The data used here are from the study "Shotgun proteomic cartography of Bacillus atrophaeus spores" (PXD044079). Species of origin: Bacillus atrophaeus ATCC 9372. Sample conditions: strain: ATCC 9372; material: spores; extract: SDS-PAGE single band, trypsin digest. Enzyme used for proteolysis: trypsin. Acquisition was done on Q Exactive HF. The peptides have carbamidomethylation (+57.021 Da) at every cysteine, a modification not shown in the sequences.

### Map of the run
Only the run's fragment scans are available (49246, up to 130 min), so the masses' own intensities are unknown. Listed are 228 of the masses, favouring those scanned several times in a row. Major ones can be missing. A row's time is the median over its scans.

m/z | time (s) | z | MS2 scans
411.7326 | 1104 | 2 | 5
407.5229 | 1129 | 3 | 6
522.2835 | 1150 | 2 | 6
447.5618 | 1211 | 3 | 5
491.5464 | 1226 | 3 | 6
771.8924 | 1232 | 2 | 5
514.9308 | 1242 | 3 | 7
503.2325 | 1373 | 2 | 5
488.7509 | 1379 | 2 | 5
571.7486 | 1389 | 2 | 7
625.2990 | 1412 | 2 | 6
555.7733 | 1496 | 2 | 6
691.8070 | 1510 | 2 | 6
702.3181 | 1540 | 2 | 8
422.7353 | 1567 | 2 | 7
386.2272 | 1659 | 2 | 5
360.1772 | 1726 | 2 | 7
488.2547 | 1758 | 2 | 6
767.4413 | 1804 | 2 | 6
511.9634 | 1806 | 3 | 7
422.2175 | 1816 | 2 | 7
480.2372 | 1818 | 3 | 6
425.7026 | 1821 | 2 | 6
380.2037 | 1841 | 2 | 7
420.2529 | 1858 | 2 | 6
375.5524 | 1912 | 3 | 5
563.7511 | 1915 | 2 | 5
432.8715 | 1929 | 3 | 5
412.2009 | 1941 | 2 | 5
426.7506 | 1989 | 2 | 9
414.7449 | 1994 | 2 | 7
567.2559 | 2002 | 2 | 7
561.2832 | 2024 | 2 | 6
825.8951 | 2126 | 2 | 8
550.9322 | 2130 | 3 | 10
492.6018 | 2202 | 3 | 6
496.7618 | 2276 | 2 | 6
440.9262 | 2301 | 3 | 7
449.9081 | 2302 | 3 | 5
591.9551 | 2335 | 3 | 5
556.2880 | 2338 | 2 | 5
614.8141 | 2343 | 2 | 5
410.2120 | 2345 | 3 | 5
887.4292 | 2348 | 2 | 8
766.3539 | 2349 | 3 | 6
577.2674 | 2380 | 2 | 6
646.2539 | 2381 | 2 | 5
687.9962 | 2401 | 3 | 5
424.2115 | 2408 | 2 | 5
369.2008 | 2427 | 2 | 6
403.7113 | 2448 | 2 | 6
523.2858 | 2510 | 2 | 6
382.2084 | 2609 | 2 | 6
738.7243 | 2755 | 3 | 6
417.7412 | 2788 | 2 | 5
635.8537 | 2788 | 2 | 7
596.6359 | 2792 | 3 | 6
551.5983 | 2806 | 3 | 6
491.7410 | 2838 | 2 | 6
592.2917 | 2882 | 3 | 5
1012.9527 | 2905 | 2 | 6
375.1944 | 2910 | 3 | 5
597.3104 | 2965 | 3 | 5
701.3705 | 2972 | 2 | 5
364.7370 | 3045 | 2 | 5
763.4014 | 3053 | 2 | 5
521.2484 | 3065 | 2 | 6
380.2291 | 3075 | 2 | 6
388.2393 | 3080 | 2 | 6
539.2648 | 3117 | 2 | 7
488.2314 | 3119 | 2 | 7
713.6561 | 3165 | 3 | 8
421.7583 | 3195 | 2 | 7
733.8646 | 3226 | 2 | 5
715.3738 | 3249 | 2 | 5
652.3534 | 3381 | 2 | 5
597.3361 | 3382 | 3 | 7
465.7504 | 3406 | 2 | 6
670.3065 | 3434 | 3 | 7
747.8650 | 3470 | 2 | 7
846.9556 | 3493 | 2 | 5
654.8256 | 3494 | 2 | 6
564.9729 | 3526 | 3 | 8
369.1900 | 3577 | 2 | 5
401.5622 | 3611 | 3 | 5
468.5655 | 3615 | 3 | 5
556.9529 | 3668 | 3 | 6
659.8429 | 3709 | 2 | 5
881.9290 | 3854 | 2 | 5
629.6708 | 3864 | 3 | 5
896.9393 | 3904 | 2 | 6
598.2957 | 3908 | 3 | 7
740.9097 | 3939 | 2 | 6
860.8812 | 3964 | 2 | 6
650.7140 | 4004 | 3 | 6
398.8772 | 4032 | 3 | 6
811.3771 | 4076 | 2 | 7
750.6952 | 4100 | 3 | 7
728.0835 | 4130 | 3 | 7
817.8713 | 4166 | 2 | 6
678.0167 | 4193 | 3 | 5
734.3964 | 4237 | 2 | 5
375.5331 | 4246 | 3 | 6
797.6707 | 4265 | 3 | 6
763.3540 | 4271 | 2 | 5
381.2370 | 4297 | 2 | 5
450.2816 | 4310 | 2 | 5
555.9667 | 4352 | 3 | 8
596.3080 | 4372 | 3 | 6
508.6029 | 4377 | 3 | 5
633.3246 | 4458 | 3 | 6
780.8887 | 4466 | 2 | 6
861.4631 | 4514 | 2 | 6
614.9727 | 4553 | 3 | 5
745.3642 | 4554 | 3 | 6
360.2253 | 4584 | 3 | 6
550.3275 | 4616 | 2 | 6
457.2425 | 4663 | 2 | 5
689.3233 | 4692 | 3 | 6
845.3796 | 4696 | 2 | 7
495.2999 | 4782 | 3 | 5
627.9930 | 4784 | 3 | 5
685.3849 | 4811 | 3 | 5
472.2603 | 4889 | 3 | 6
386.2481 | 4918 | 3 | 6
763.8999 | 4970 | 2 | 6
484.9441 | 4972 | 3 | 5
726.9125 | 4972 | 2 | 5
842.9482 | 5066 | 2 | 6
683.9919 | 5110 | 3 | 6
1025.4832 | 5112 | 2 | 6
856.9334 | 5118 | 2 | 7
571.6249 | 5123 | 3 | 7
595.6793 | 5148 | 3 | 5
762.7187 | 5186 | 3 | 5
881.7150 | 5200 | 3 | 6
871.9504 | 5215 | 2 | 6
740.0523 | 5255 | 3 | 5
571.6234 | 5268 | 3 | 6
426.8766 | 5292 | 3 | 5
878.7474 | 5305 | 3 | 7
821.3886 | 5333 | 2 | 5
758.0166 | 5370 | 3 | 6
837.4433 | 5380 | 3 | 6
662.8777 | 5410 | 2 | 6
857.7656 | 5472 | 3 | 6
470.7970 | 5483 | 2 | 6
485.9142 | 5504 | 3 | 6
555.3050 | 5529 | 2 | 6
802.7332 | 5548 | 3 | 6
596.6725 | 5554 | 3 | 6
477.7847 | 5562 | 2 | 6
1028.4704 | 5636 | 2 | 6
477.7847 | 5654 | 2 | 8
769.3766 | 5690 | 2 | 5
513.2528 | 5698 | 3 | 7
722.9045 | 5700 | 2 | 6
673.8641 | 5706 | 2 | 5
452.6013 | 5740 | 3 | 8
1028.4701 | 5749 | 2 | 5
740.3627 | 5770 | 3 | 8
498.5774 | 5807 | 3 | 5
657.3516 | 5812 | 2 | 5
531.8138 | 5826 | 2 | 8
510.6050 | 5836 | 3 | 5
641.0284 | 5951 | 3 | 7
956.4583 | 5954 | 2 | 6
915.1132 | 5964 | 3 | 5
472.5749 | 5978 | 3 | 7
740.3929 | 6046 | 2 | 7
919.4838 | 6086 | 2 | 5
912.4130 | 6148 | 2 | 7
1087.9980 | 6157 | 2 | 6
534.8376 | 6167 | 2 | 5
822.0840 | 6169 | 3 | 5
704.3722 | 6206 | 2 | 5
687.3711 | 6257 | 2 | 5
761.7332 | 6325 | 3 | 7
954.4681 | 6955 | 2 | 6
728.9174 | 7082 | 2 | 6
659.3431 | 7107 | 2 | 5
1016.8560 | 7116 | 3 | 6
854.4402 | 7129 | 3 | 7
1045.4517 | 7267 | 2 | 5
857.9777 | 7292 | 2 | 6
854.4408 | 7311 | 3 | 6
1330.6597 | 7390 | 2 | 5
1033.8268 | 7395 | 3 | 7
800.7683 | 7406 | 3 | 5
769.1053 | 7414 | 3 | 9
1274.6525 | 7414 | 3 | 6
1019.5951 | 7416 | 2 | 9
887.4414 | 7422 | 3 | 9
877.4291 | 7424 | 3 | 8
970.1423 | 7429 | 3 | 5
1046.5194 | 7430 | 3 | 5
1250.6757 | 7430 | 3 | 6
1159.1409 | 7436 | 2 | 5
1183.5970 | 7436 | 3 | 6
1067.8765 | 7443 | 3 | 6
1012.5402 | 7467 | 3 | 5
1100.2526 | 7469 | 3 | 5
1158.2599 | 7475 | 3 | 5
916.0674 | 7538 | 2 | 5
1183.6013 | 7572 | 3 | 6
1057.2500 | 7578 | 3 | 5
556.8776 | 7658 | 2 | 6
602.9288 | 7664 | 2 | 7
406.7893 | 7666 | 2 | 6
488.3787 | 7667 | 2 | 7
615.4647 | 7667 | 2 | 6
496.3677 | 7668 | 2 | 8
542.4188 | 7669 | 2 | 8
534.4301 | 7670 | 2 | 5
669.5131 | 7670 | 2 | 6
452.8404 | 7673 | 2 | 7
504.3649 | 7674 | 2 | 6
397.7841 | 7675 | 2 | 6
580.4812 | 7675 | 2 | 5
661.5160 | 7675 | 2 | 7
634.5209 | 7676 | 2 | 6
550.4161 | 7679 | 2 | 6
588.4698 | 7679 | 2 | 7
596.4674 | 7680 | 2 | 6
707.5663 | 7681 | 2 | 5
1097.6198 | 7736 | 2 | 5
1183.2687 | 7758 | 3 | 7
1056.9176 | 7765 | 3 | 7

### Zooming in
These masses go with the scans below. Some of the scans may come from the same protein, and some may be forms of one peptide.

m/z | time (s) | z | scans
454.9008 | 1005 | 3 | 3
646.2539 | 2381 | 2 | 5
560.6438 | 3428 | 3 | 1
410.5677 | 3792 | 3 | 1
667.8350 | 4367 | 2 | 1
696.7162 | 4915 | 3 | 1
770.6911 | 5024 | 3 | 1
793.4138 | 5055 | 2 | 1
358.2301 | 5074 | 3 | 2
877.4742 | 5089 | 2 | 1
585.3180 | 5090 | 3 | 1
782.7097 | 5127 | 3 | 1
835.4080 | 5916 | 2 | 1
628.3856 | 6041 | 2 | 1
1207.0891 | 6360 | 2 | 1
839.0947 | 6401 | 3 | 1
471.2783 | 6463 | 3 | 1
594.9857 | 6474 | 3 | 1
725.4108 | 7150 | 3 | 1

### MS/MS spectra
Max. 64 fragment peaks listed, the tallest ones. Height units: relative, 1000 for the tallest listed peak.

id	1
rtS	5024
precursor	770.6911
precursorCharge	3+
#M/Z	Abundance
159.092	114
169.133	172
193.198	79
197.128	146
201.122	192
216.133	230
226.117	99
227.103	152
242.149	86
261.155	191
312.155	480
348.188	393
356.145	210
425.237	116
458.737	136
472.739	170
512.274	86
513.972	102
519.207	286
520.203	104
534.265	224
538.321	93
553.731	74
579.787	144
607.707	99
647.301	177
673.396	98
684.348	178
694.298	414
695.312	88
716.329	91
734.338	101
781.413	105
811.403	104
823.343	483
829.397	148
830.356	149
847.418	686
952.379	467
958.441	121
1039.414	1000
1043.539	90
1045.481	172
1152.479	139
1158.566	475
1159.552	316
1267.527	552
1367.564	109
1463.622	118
Peptide: ISKPEEYPVDLSEECWSNK
P(correct): 0.99
From: Nicotinate phosphoribosyltransferase (BATR1942_13725, A0ABM5M0H2)
Fragment ions:
  159.092 W immonium
  169.133 internal-PV-28
  197.128 internal-PV
  201.122 b2
  216.133 internal-SK
  227.103 internal-PE
  261.155 y2
  312.155 internal-PVD
  348.188 y3
  356.145 internal-PEE
  425.237 internal-PVDL
  472.739 b8^2
  512.274 internal-PVDLS
  519.207 internal-PEEY
  520.203 y8^2
  534.265 y4
  579.787 b10^2
  684.348 b6
  694.298 y5
  823.343 y6
  829.397 b7-18
  847.418 b7
  952.379 y7
  1039.414 y8
  1043.539 b9
  1152.479 y9
  1158.566 b10
  1267.527 y10
  1463.622 y12

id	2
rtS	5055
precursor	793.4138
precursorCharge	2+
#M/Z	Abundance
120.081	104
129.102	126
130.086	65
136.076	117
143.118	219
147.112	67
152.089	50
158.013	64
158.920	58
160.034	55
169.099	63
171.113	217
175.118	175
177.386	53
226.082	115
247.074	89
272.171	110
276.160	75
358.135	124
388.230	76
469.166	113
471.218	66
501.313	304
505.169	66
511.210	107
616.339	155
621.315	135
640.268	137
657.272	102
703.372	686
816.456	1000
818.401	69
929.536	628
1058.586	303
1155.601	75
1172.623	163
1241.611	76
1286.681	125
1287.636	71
Peptide: AVENNEIISDINVR
P(correct): 0.99
From: TetR family transcriptional regulator (BATR1942_15185, A0ABM5M1F8)
Fragment ions:
  143.118 a2
  171.113 b2
  175.118 y1
  358.135 internal-ENN
  388.230 y3
  471.218 internal-NNEI
  501.313 y4
  511.210 b5-17
  616.339 y5
  703.372 y6
  816.456 y7
  929.536 y8
  1058.586 y9
  1155.601 y10-17
  1172.623 y10
  1286.681 y11

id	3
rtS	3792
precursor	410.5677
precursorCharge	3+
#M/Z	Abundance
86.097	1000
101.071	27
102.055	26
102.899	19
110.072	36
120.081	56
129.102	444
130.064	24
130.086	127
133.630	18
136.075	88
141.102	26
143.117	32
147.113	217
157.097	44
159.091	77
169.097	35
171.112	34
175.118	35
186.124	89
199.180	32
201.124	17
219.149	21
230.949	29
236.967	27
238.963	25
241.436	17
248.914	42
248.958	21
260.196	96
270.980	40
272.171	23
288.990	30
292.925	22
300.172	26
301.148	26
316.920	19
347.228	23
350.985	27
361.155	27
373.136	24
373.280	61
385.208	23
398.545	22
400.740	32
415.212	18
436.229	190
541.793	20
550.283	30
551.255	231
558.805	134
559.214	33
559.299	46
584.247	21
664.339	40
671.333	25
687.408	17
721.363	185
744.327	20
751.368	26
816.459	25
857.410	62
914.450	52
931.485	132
Peptide: IGKDEQWLIK
P(correct): 0.99
From: YrbG (BATR1942_11570, A0ABM5LZH8)
Fragment ions:
  86.097 L/I immonium
  101.071 Q immonium
  102.055 E immonium
  129.102 y1-18
  130.086 y1-17
  141.102 b3-18^2
  143.117 a2
  147.113 y1
  159.091 W immonium
  171.112 b2
  186.124 internal-GK
  260.196 y2
  301.148 internal-GKD
  373.136 internal-DEQ
  373.280 y3
  558.805 y9^2
  559.214 internal-DEQW
  671.333 b6
  816.459 y6
  857.410 b7
  914.450 y7-17
  931.485 y7

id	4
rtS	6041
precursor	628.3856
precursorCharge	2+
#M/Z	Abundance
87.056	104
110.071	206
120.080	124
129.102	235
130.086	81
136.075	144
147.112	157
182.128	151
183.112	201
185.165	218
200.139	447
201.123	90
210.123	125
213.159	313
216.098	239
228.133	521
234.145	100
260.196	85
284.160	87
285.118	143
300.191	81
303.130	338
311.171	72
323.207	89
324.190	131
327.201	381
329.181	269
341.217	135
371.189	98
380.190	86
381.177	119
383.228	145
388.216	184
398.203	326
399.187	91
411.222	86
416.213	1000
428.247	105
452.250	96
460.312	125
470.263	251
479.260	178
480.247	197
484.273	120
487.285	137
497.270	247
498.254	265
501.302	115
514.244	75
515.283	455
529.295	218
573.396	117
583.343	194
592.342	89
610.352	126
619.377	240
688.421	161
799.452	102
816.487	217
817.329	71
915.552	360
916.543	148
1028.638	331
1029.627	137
Peptide: QVIVQDISLLK
P(correct): 0.99
From: Transcriptional repressor of de novo NAD biosynthesis (BATR1942_11710, A0ABM5LZB9)
Fragment ions:
  129.102 y1-18
  130.086 y1-17
  147.112 y1
  200.139 a2
  210.123 b2-18
  228.133 b2
  260.196 y2
  323.207 b3-18
  324.190 b3-17
  341.217 b3
  460.312 y4
  573.396 y5
  619.377 prec-18^2
  688.421 y6
  799.452 y7-17
  816.487 y7
  915.552 y8
  1028.638 y9

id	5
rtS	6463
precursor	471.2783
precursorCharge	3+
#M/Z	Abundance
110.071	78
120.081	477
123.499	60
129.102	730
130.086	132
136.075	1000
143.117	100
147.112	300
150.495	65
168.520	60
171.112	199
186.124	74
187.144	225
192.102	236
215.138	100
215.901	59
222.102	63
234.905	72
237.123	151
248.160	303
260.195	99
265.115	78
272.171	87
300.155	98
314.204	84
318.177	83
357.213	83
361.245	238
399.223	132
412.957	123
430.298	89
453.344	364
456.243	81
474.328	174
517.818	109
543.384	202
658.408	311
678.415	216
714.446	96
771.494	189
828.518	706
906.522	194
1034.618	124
Peptide: YTLKDIGFILTK
P(correct): 0.99
From: DNA integrity scanning protein DisA (disA, A0ABN3ZKN8)
Fragment ions:
  120.081 F immonium
  129.102 y1-18
  130.086 y1-17
  136.075 Y immonium
  147.112 y1
  187.144 internal-TL-28
  215.138 internal-TL
  237.123 a2
  248.160 y2
  265.115 b2
  357.213 internal-LKD
  361.245 y3
  474.328 y4
  517.818 y9^2
  678.415 y6
  906.522 y8
  1034.618 y9
Looks chimeric with: LGIDLGIIK, charge 2, m/z 471.30; its peaks: b2 171.112, y2 260.195, b4 399.223, y4 430.298, y5 543.384, y6 658.408, y7 771.494, y8 828.518

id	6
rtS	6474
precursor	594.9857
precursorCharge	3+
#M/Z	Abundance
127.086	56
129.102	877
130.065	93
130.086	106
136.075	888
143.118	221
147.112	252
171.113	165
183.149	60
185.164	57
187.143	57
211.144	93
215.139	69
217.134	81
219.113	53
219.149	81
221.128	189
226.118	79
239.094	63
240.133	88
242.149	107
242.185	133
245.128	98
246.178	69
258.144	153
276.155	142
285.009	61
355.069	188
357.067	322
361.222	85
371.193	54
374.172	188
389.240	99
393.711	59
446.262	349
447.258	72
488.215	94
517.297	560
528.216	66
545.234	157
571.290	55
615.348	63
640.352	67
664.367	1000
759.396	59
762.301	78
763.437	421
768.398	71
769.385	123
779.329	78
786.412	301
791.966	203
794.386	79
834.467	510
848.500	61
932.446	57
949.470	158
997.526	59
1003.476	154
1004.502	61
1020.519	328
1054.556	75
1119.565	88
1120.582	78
Peptide: KLPFENGYAVFAGLEK
P(correct): 0.99
From: Nicotinate phosphoribosyltransferase (BATR1942_13725, A0ABM5M0H2)
Fragment ions:
  129.102 y1-18
  130.086 y1-17
  136.075 Y immonium
  143.118 internal-AV-28
  147.112 y1
  171.113 internal-AV
  183.149 internal-LP-28
  211.144 internal-LP
  217.134 internal-PF-28
  219.113 internal-FA
  242.149 internal-AGL
  242.185 b2
  245.128 internal-PF
  258.144 y2-18
  276.155 y2
  371.193 internal-AGLE
  374.172 internal-PFE
  389.240 y3
  393.711 b7^2
  446.262 y4
  488.215 internal-PFEN
  517.297 y5
  545.234 internal-PFENG
  615.348 b5
  664.367 y6
  763.437 y7
  768.398 b7-18
  769.385 b7-17
  786.412 b7
  834.467 y8
  932.446 b8-17
  949.470 b8
  997.526 y9
  1003.476 b9-17
  1020.519 b9
  1054.556 y10
  1119.565 b10

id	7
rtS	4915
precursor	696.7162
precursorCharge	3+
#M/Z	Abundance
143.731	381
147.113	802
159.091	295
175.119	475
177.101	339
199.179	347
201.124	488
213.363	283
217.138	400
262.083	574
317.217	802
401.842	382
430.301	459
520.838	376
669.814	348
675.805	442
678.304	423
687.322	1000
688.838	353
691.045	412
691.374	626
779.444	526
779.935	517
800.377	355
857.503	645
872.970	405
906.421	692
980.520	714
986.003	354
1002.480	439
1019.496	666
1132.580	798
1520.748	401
Peptide: KSEWTAEGITKNEAILGIK
P(correct): 0.90
From: Lyase/dioxygenase (BATR1942_08475, A0ABM5LXH4)
Fragment ions:
  147.113 y1
  159.091 W immonium
  317.217 y3
  430.301 y4
  691.045 prec-17^3
  691.374 prec-17^3 M+1
  779.444 y15^2
  857.503 y8
  980.520 y18^2
  1002.480 b9

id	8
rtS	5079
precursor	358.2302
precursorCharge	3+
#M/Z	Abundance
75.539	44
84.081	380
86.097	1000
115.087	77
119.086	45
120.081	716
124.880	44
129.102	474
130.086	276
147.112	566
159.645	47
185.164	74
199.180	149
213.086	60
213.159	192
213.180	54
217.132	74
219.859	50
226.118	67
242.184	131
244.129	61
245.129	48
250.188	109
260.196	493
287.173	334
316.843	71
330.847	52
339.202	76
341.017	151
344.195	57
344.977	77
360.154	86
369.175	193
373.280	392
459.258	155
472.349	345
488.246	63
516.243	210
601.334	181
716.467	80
Peptide: IKDPFVLLK
P(correct): 0.99
From: DNA integrity scanning protein DisA (disA, A0ABN3ZKN8)
Fragment ions:
  84.081 K-17 immonium
  86.097 L/I immonium
  120.081 F immonium
  129.102 y1-18
  130.086 y1-17
  147.112 y1
  185.164 internal-VL-28
  213.086 internal-DP
  213.159 internal-VL
  217.132 internal-PF-28
  242.184 b2
  244.129 internal-KD
  245.129 internal-PF
  260.196 y2
  339.202 b3-18
  344.195 internal-PFV
  360.154 internal-DPF
  373.280 y3
  472.349 y4
  488.246 internal-KDPF
  601.334 b5
  716.467 y6

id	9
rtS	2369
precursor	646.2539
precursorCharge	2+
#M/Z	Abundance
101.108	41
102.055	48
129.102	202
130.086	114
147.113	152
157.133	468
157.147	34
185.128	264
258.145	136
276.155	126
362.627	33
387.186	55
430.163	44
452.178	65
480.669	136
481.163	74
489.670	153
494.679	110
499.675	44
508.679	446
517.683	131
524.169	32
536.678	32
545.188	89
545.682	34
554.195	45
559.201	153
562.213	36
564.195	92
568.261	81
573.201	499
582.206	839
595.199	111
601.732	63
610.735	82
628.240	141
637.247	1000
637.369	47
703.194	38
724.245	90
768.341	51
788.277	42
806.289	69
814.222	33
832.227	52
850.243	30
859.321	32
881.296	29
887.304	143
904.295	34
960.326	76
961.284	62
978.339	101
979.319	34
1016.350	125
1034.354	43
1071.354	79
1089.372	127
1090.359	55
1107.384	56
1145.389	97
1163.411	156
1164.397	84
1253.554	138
Peptide: not identified

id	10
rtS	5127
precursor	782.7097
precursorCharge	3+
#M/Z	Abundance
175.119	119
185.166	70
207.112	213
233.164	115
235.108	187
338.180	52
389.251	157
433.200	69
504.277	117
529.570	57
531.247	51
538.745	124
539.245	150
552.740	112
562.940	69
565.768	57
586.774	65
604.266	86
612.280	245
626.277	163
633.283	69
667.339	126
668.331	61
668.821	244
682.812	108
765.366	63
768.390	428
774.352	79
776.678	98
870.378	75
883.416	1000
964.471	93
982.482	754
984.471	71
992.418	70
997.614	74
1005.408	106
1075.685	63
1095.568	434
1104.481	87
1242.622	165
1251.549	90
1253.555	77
Peptide: YAETHKDCVFLVDTYDTIR
P(correct): 0.99
From: Nicotinate phosphoribosyltransferase (BATR1942_13725, A0ABM5M0H2)
Fragment ions:
  175.119 y1
  207.112 a2
  235.108 b2
  389.251 y3
  433.200 y7-18^2
  504.277 y4
  552.740 b9^2
  626.277 b10^2
  667.339 y5
  682.812 b11^2
  768.390 y6
  883.416 y7
  964.471 y8-18
  982.482 y8
  1005.408 b8
  1095.568 y9
  1104.481 b9
  1242.622 y10
  1251.549 b10

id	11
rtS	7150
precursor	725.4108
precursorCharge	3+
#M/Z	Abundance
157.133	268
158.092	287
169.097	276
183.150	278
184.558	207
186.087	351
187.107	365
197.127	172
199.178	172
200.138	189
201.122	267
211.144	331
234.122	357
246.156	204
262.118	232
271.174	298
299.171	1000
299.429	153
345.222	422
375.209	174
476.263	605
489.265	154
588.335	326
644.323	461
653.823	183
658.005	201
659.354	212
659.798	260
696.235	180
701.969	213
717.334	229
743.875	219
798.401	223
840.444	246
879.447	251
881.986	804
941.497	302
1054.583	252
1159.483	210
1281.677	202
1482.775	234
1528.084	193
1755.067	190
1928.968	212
Peptide: NALIPAIAENLLTHSLDQIK
P(correct): 0.90
From: TetR family transcriptional regulator (BATR1942_15185, A0ABM5M1F8)
Fragment ions:
  158.092 a2
  186.087 b2
  271.174 a3
  299.171 b3
  840.444 y7
  881.986 y16^2
  941.497 y8
  1054.583 y9

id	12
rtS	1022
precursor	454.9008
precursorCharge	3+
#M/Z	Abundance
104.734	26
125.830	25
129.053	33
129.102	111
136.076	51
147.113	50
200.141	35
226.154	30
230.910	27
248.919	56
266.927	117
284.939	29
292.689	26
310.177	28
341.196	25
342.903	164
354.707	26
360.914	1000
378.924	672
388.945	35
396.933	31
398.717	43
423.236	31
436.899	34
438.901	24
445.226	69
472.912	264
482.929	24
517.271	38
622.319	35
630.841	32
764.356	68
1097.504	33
Peptide: no confident match

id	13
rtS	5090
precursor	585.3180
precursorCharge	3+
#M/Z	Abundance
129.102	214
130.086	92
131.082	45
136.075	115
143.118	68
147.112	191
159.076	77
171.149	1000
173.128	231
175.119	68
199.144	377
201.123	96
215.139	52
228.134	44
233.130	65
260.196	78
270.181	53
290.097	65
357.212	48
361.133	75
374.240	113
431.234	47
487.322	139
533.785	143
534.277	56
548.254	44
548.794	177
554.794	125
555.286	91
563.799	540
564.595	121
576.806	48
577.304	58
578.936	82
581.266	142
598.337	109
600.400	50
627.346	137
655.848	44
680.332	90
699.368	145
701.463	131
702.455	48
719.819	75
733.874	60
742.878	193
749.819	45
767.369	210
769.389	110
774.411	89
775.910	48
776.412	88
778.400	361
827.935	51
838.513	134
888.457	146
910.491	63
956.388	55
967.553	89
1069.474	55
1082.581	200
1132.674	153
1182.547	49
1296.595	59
Peptide: VVASSDLDEHTILNLK
P(correct): 0.99
From: Nicotinate phosphoribosyltransferase (BATR1942_13725, A0ABM5M0H2)
Fragment ions:
  129.102 y1-18
  130.086 y1-17
  131.082 internal-AS-28
  147.112 y1
  159.076 internal-AS
  171.149 a2
  199.144 b2
  215.139 internal-TI
  228.134 internal-LN
  260.196 y2
  270.181 b3
  290.097 internal-SSD
  357.212 b4
  361.133 internal-ASSD
  374.240 y3
  487.322 y4
  598.337 y10^2
  600.400 y5
  655.848 y11^2
  699.368 y12^2
  733.874 y13-18^2
  742.878 y13^2
  769.389 y14-18^2
  778.400 y14^2
  827.935 y15^2
  838.513 y7
  967.553 y8
  1082.581 y9

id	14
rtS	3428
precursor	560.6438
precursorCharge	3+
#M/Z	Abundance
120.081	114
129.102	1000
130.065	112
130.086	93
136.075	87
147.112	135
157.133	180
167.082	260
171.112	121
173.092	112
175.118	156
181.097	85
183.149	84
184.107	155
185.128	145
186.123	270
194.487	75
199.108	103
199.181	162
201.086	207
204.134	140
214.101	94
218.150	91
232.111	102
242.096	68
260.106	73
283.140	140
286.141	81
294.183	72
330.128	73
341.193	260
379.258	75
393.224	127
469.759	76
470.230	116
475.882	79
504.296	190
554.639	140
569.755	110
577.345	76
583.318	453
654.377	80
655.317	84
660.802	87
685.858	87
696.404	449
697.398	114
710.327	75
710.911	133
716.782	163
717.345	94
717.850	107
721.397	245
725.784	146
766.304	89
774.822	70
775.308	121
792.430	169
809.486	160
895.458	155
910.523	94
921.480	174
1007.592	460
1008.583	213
Peptide: QMLDGKPTIIIEHGK
P(correct): 0.99
From: YrbG (BATR1942_11570, A0ABM5LZH8)
Fragment ions:
  129.102 y1-18
  130.086 y1-17
  147.112 y1
  186.123 y2-18
  204.134 y2
  232.111 a2
  242.096 b2-18
  260.106 b2
  286.141 internal-LDG
  341.193 y3
  470.230 y4
  504.296 y9^2
  554.639 prec-18^3
  583.318 y5
  655.317 b6-18
  696.404 y6
  710.911 y13^2
  809.486 y7
  1007.592 y9
Looks chimeric with: AEEAGSAIAFR, charge 2, m/z 561.28; its peaks: y1 175.118, b2 201.086, b3 330.128, y3 393.224, y5 577.345, y7 721.397, y8 792.430, y9 921.480

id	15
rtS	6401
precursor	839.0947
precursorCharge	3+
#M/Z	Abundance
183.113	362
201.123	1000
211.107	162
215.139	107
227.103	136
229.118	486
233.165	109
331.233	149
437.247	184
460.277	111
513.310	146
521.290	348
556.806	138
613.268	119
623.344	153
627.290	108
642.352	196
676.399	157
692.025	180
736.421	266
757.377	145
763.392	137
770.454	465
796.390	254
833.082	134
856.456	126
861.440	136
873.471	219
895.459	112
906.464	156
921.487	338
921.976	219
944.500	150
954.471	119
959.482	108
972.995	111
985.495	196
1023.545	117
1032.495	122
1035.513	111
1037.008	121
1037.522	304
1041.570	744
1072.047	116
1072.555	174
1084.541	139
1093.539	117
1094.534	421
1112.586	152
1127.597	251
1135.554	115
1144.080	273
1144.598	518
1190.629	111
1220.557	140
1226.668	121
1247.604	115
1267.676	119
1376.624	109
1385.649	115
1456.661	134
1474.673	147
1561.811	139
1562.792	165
Peptide: EVVDGGFHINTSFAPAHLYELAK
P(correct): 0.99
From: DNA integrity scanning protein DisA (disA, A0ABN3ZKN8)
Fragment ions:
  201.123 a2
  211.107 b2-18
  229.118 b2
  331.233 y3
  437.247 y7^2
  460.277 y4
  521.290 y9^2
  556.806 y10^2
  623.344 y5
  736.421 y6
  833.082 prec-18^3
  856.456 y7-17
  873.471 y7
  906.464 y16^2
  954.471 b9
  1023.545 y9-18
  1041.570 y9
  1094.534 y20^2
  1135.554 y21-17^2
  1144.080 y21^2
  1385.649 b13-18
  1456.661 b14-18
  1474.673 b14
  1561.811 y14
Looks chimeric with: LSAYKIPEIEFVDELPKNNLGK, charge 3, m/z 839.79; its peaks: b6 676.399, y7 770.454, y10 1127.597, y11 1226.668

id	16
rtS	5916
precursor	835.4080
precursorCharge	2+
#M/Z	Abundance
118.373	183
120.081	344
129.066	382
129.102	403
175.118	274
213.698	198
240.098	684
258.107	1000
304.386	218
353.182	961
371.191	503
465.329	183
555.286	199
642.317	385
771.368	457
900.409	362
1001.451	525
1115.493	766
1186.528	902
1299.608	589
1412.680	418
Peptide: EQLLANTEESNFFK
P(correct): 0.99
From: Efflux transporter (BATR1942_00220, A0ABN3Z6P5)
Fragment ions:
  120.081 F immonium
  129.102 y1-18
  240.098 b2-18
  258.107 b2
  353.182 b3-18
  371.191 b3
  555.286 y4
  642.317 y5
  771.368 y6
  900.409 y7
  1001.451 y8
  1115.493 y9
  1186.528 y10
  1299.608 y11
  1412.680 y12

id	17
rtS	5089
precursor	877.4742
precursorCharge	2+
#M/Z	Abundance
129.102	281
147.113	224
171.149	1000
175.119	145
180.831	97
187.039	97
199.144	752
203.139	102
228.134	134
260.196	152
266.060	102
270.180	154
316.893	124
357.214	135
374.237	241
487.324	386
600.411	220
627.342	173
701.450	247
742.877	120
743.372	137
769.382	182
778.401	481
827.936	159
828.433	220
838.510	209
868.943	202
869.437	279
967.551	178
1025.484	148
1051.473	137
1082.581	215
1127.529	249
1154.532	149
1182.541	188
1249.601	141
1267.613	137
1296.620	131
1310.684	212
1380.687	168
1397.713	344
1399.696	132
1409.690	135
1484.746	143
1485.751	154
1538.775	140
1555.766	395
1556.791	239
Same neutral mass as scan 13, at another charge and at about the same time. The peaks in common include scan 13's y4, y5, y7, y8, y9, y13^2, y14^2 and y15^2.
Peptide: VVASSDLDEHTILNLK
P(correct): 0.99
From: Nicotinate phosphoribosyltransferase (BATR1942_13725, A0ABM5M0H2)
Fragment ions:
  129.102 y1-18
  147.113 y1
  171.149 a2
  199.144 b2
  228.134 internal-LN
  260.196 y2
  270.180 b3
  357.214 b4
  374.237 y3
  487.324 y4
  600.411 y5
  701.450 y6
  742.877 y13^2
  743.372 y13^2 M+1
  769.382 b8-18
  778.401 y14^2
  827.936 y15^2
  828.433 y15^2 M+1
  838.510 y7
  868.943 prec-17^2
  869.437 prec-17^2 M+1
  967.551 y8
  1082.581 y9
  1154.532 b11
  1249.601 b12-18
  1267.613 b12
  1310.684 y11
  1380.687 b13
  1397.713 y12
  1484.746 y13
  1485.751 y13 M+1
  1538.775 y14-17
  1555.766 y14

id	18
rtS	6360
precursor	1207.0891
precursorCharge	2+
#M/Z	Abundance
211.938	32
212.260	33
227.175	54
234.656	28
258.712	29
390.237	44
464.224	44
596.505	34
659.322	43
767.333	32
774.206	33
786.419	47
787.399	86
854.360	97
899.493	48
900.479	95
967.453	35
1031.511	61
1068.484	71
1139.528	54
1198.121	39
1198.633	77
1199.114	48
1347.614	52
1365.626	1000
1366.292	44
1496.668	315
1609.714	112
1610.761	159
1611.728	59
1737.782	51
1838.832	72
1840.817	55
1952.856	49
Peptide: ILYANTQLMPEATISSSETGMR
P(correct): 0.99
From: DNA integrity scanning protein DisA (disA, A0ABN3ZKN8)
Fragment ions:
  227.175 b2
  390.237 b3
  464.224 y4
  767.333 y7
  786.419 b7-18
  787.399 b7-17
  854.360 y8
  899.493 b8-18
  900.479 b8-17
  967.453 y9
  1031.511 b9-17
  1068.484 y10
  1139.528 y11
  1347.614 y13-18
  1365.626 y13
  1496.668 y14
  1737.782 y16
  1838.832 y17

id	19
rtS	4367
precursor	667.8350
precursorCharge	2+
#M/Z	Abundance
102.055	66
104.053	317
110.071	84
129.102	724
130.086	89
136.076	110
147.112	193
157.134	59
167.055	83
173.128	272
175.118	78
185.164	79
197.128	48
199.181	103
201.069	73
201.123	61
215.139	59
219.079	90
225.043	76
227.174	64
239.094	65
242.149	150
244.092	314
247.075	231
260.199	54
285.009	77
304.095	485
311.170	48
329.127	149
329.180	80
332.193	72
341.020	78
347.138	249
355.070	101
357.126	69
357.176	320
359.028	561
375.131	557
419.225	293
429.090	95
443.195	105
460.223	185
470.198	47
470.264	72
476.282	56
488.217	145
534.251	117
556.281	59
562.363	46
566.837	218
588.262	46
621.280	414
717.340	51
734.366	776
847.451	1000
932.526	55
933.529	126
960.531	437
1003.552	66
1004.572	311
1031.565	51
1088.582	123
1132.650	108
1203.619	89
Peptide: MDGAIILSDSGQK
P(correct): 0.99
From: DNA integrity scanning protein DisA (disA, A0ABN3ZKN8)
Fragment ions:
  104.053 M immonium
  129.102 y1-18
  130.086 y1-17
  147.112 y1
  173.128 internal-LS-28
  199.181 internal-II-28
  201.123 internal-LS
  219.079 a2
  227.174 internal-II
  242.149 internal-GAI
  244.092 internal-DGA
  247.075 b2
  304.095 b3
  332.193 y3
  347.138 a4
  357.126 b4-18
  357.176 internal-DGAI
  375.131 b4
  419.225 y4
  460.223 a5
  470.198 b5-18
  488.217 b5
  534.251 y5
  621.280 y6
  717.340 y7-17
  734.366 y7
  847.451 y8
  960.531 y9
  1031.565 y10
  1088.582 y11
  1203.619 y12

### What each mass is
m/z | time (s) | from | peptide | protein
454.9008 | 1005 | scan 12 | no label | -
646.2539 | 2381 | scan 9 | no label | -
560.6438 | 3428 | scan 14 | QMLDGKPTIIIEHGK | YrbG (A0ABM5LZH8)
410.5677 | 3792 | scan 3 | IGKDEQWLIK | YrbG (A0ABM5LZH8)
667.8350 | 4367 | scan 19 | MDGAIILSDSGQK | disA
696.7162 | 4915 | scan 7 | KSEWTAEGITKNEAILGIK | Lyase/dioxygenase (A0ABM5LXH4)
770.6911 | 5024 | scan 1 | ISKPEEYPVDLSEECWSNK | Nicotinate phosphoribosyltransferase (A0ABM5M0H2)
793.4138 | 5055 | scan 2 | AVENNEIISDINVR | TetR family transcriptional regulator (A0ABM5M1F8)
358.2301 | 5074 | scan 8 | IKDPFVLLK | disA
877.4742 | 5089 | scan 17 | VVASSDLDEHTILNLK | Nicotinate phosphoribosyltransferase (A0ABM5M0H2)
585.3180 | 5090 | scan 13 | VVASSDLDEHTILNLK | Nicotinate phosphoribosyltransferase (A0ABM5M0H2)
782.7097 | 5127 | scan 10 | YAETHKDCVFLVDTYDTIR | Nicotinate phosphoribosyltransferase (A0ABM5M0H2)
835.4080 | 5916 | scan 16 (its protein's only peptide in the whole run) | EQLLANTEESNFFK | Efflux transporter (A0ABN3Z6P5) (rests on one peptide)
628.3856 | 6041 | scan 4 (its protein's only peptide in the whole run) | QVIVQDISLLK | Transcriptional repressor of de novo NAD biosynthesis (A0ABM5LZB9) (rests on one peptide)
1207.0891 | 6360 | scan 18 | ILYANTQLMPEATISSSETGMR | disA
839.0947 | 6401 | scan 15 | EVVDGGFHINTSFAPAHLYELAK | disA
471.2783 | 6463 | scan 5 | YTLKDIGFILTK | disA
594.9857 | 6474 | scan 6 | KLPFENGYAVFAGLEK | Nicotinate phosphoribosyltransferase (A0ABM5M0H2)
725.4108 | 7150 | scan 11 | NALIPAIAENLLTHSLDQIK | TetR family transcriptional regulator (A0ABM5M1F8)

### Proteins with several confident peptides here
- Scans 1, 6, 10, 13 and 17: 4 peptides of Nicotinate phosphoribosyltransferase (BATR1942_13725, A0ABM5M0H2). These scans cover residues 43-58, 221-239, 289-304 and 453-471 of its 487 residues.
- Scans 2 and 11: 2 peptides of TetR family transcriptional regulator (BATR1942_15185, A0ABM5M1F8). These scans cover residues 52-71 and 136-149 of its 194 residues.
- Scans 3 and 14: 2 peptides of YrbG (BATR1942_11570, A0ABM5LZH8). These scans cover residues 88-102 and 176-185 of its 219 residues.
- Scans 5, 8, 15, 18 and 19: 5 peptides of DNA integrity scanning protein DisA (disA, A0ABN3ZKN8). These scans cover residues 53-110, 144-155 and 249-257 of its 360 residues.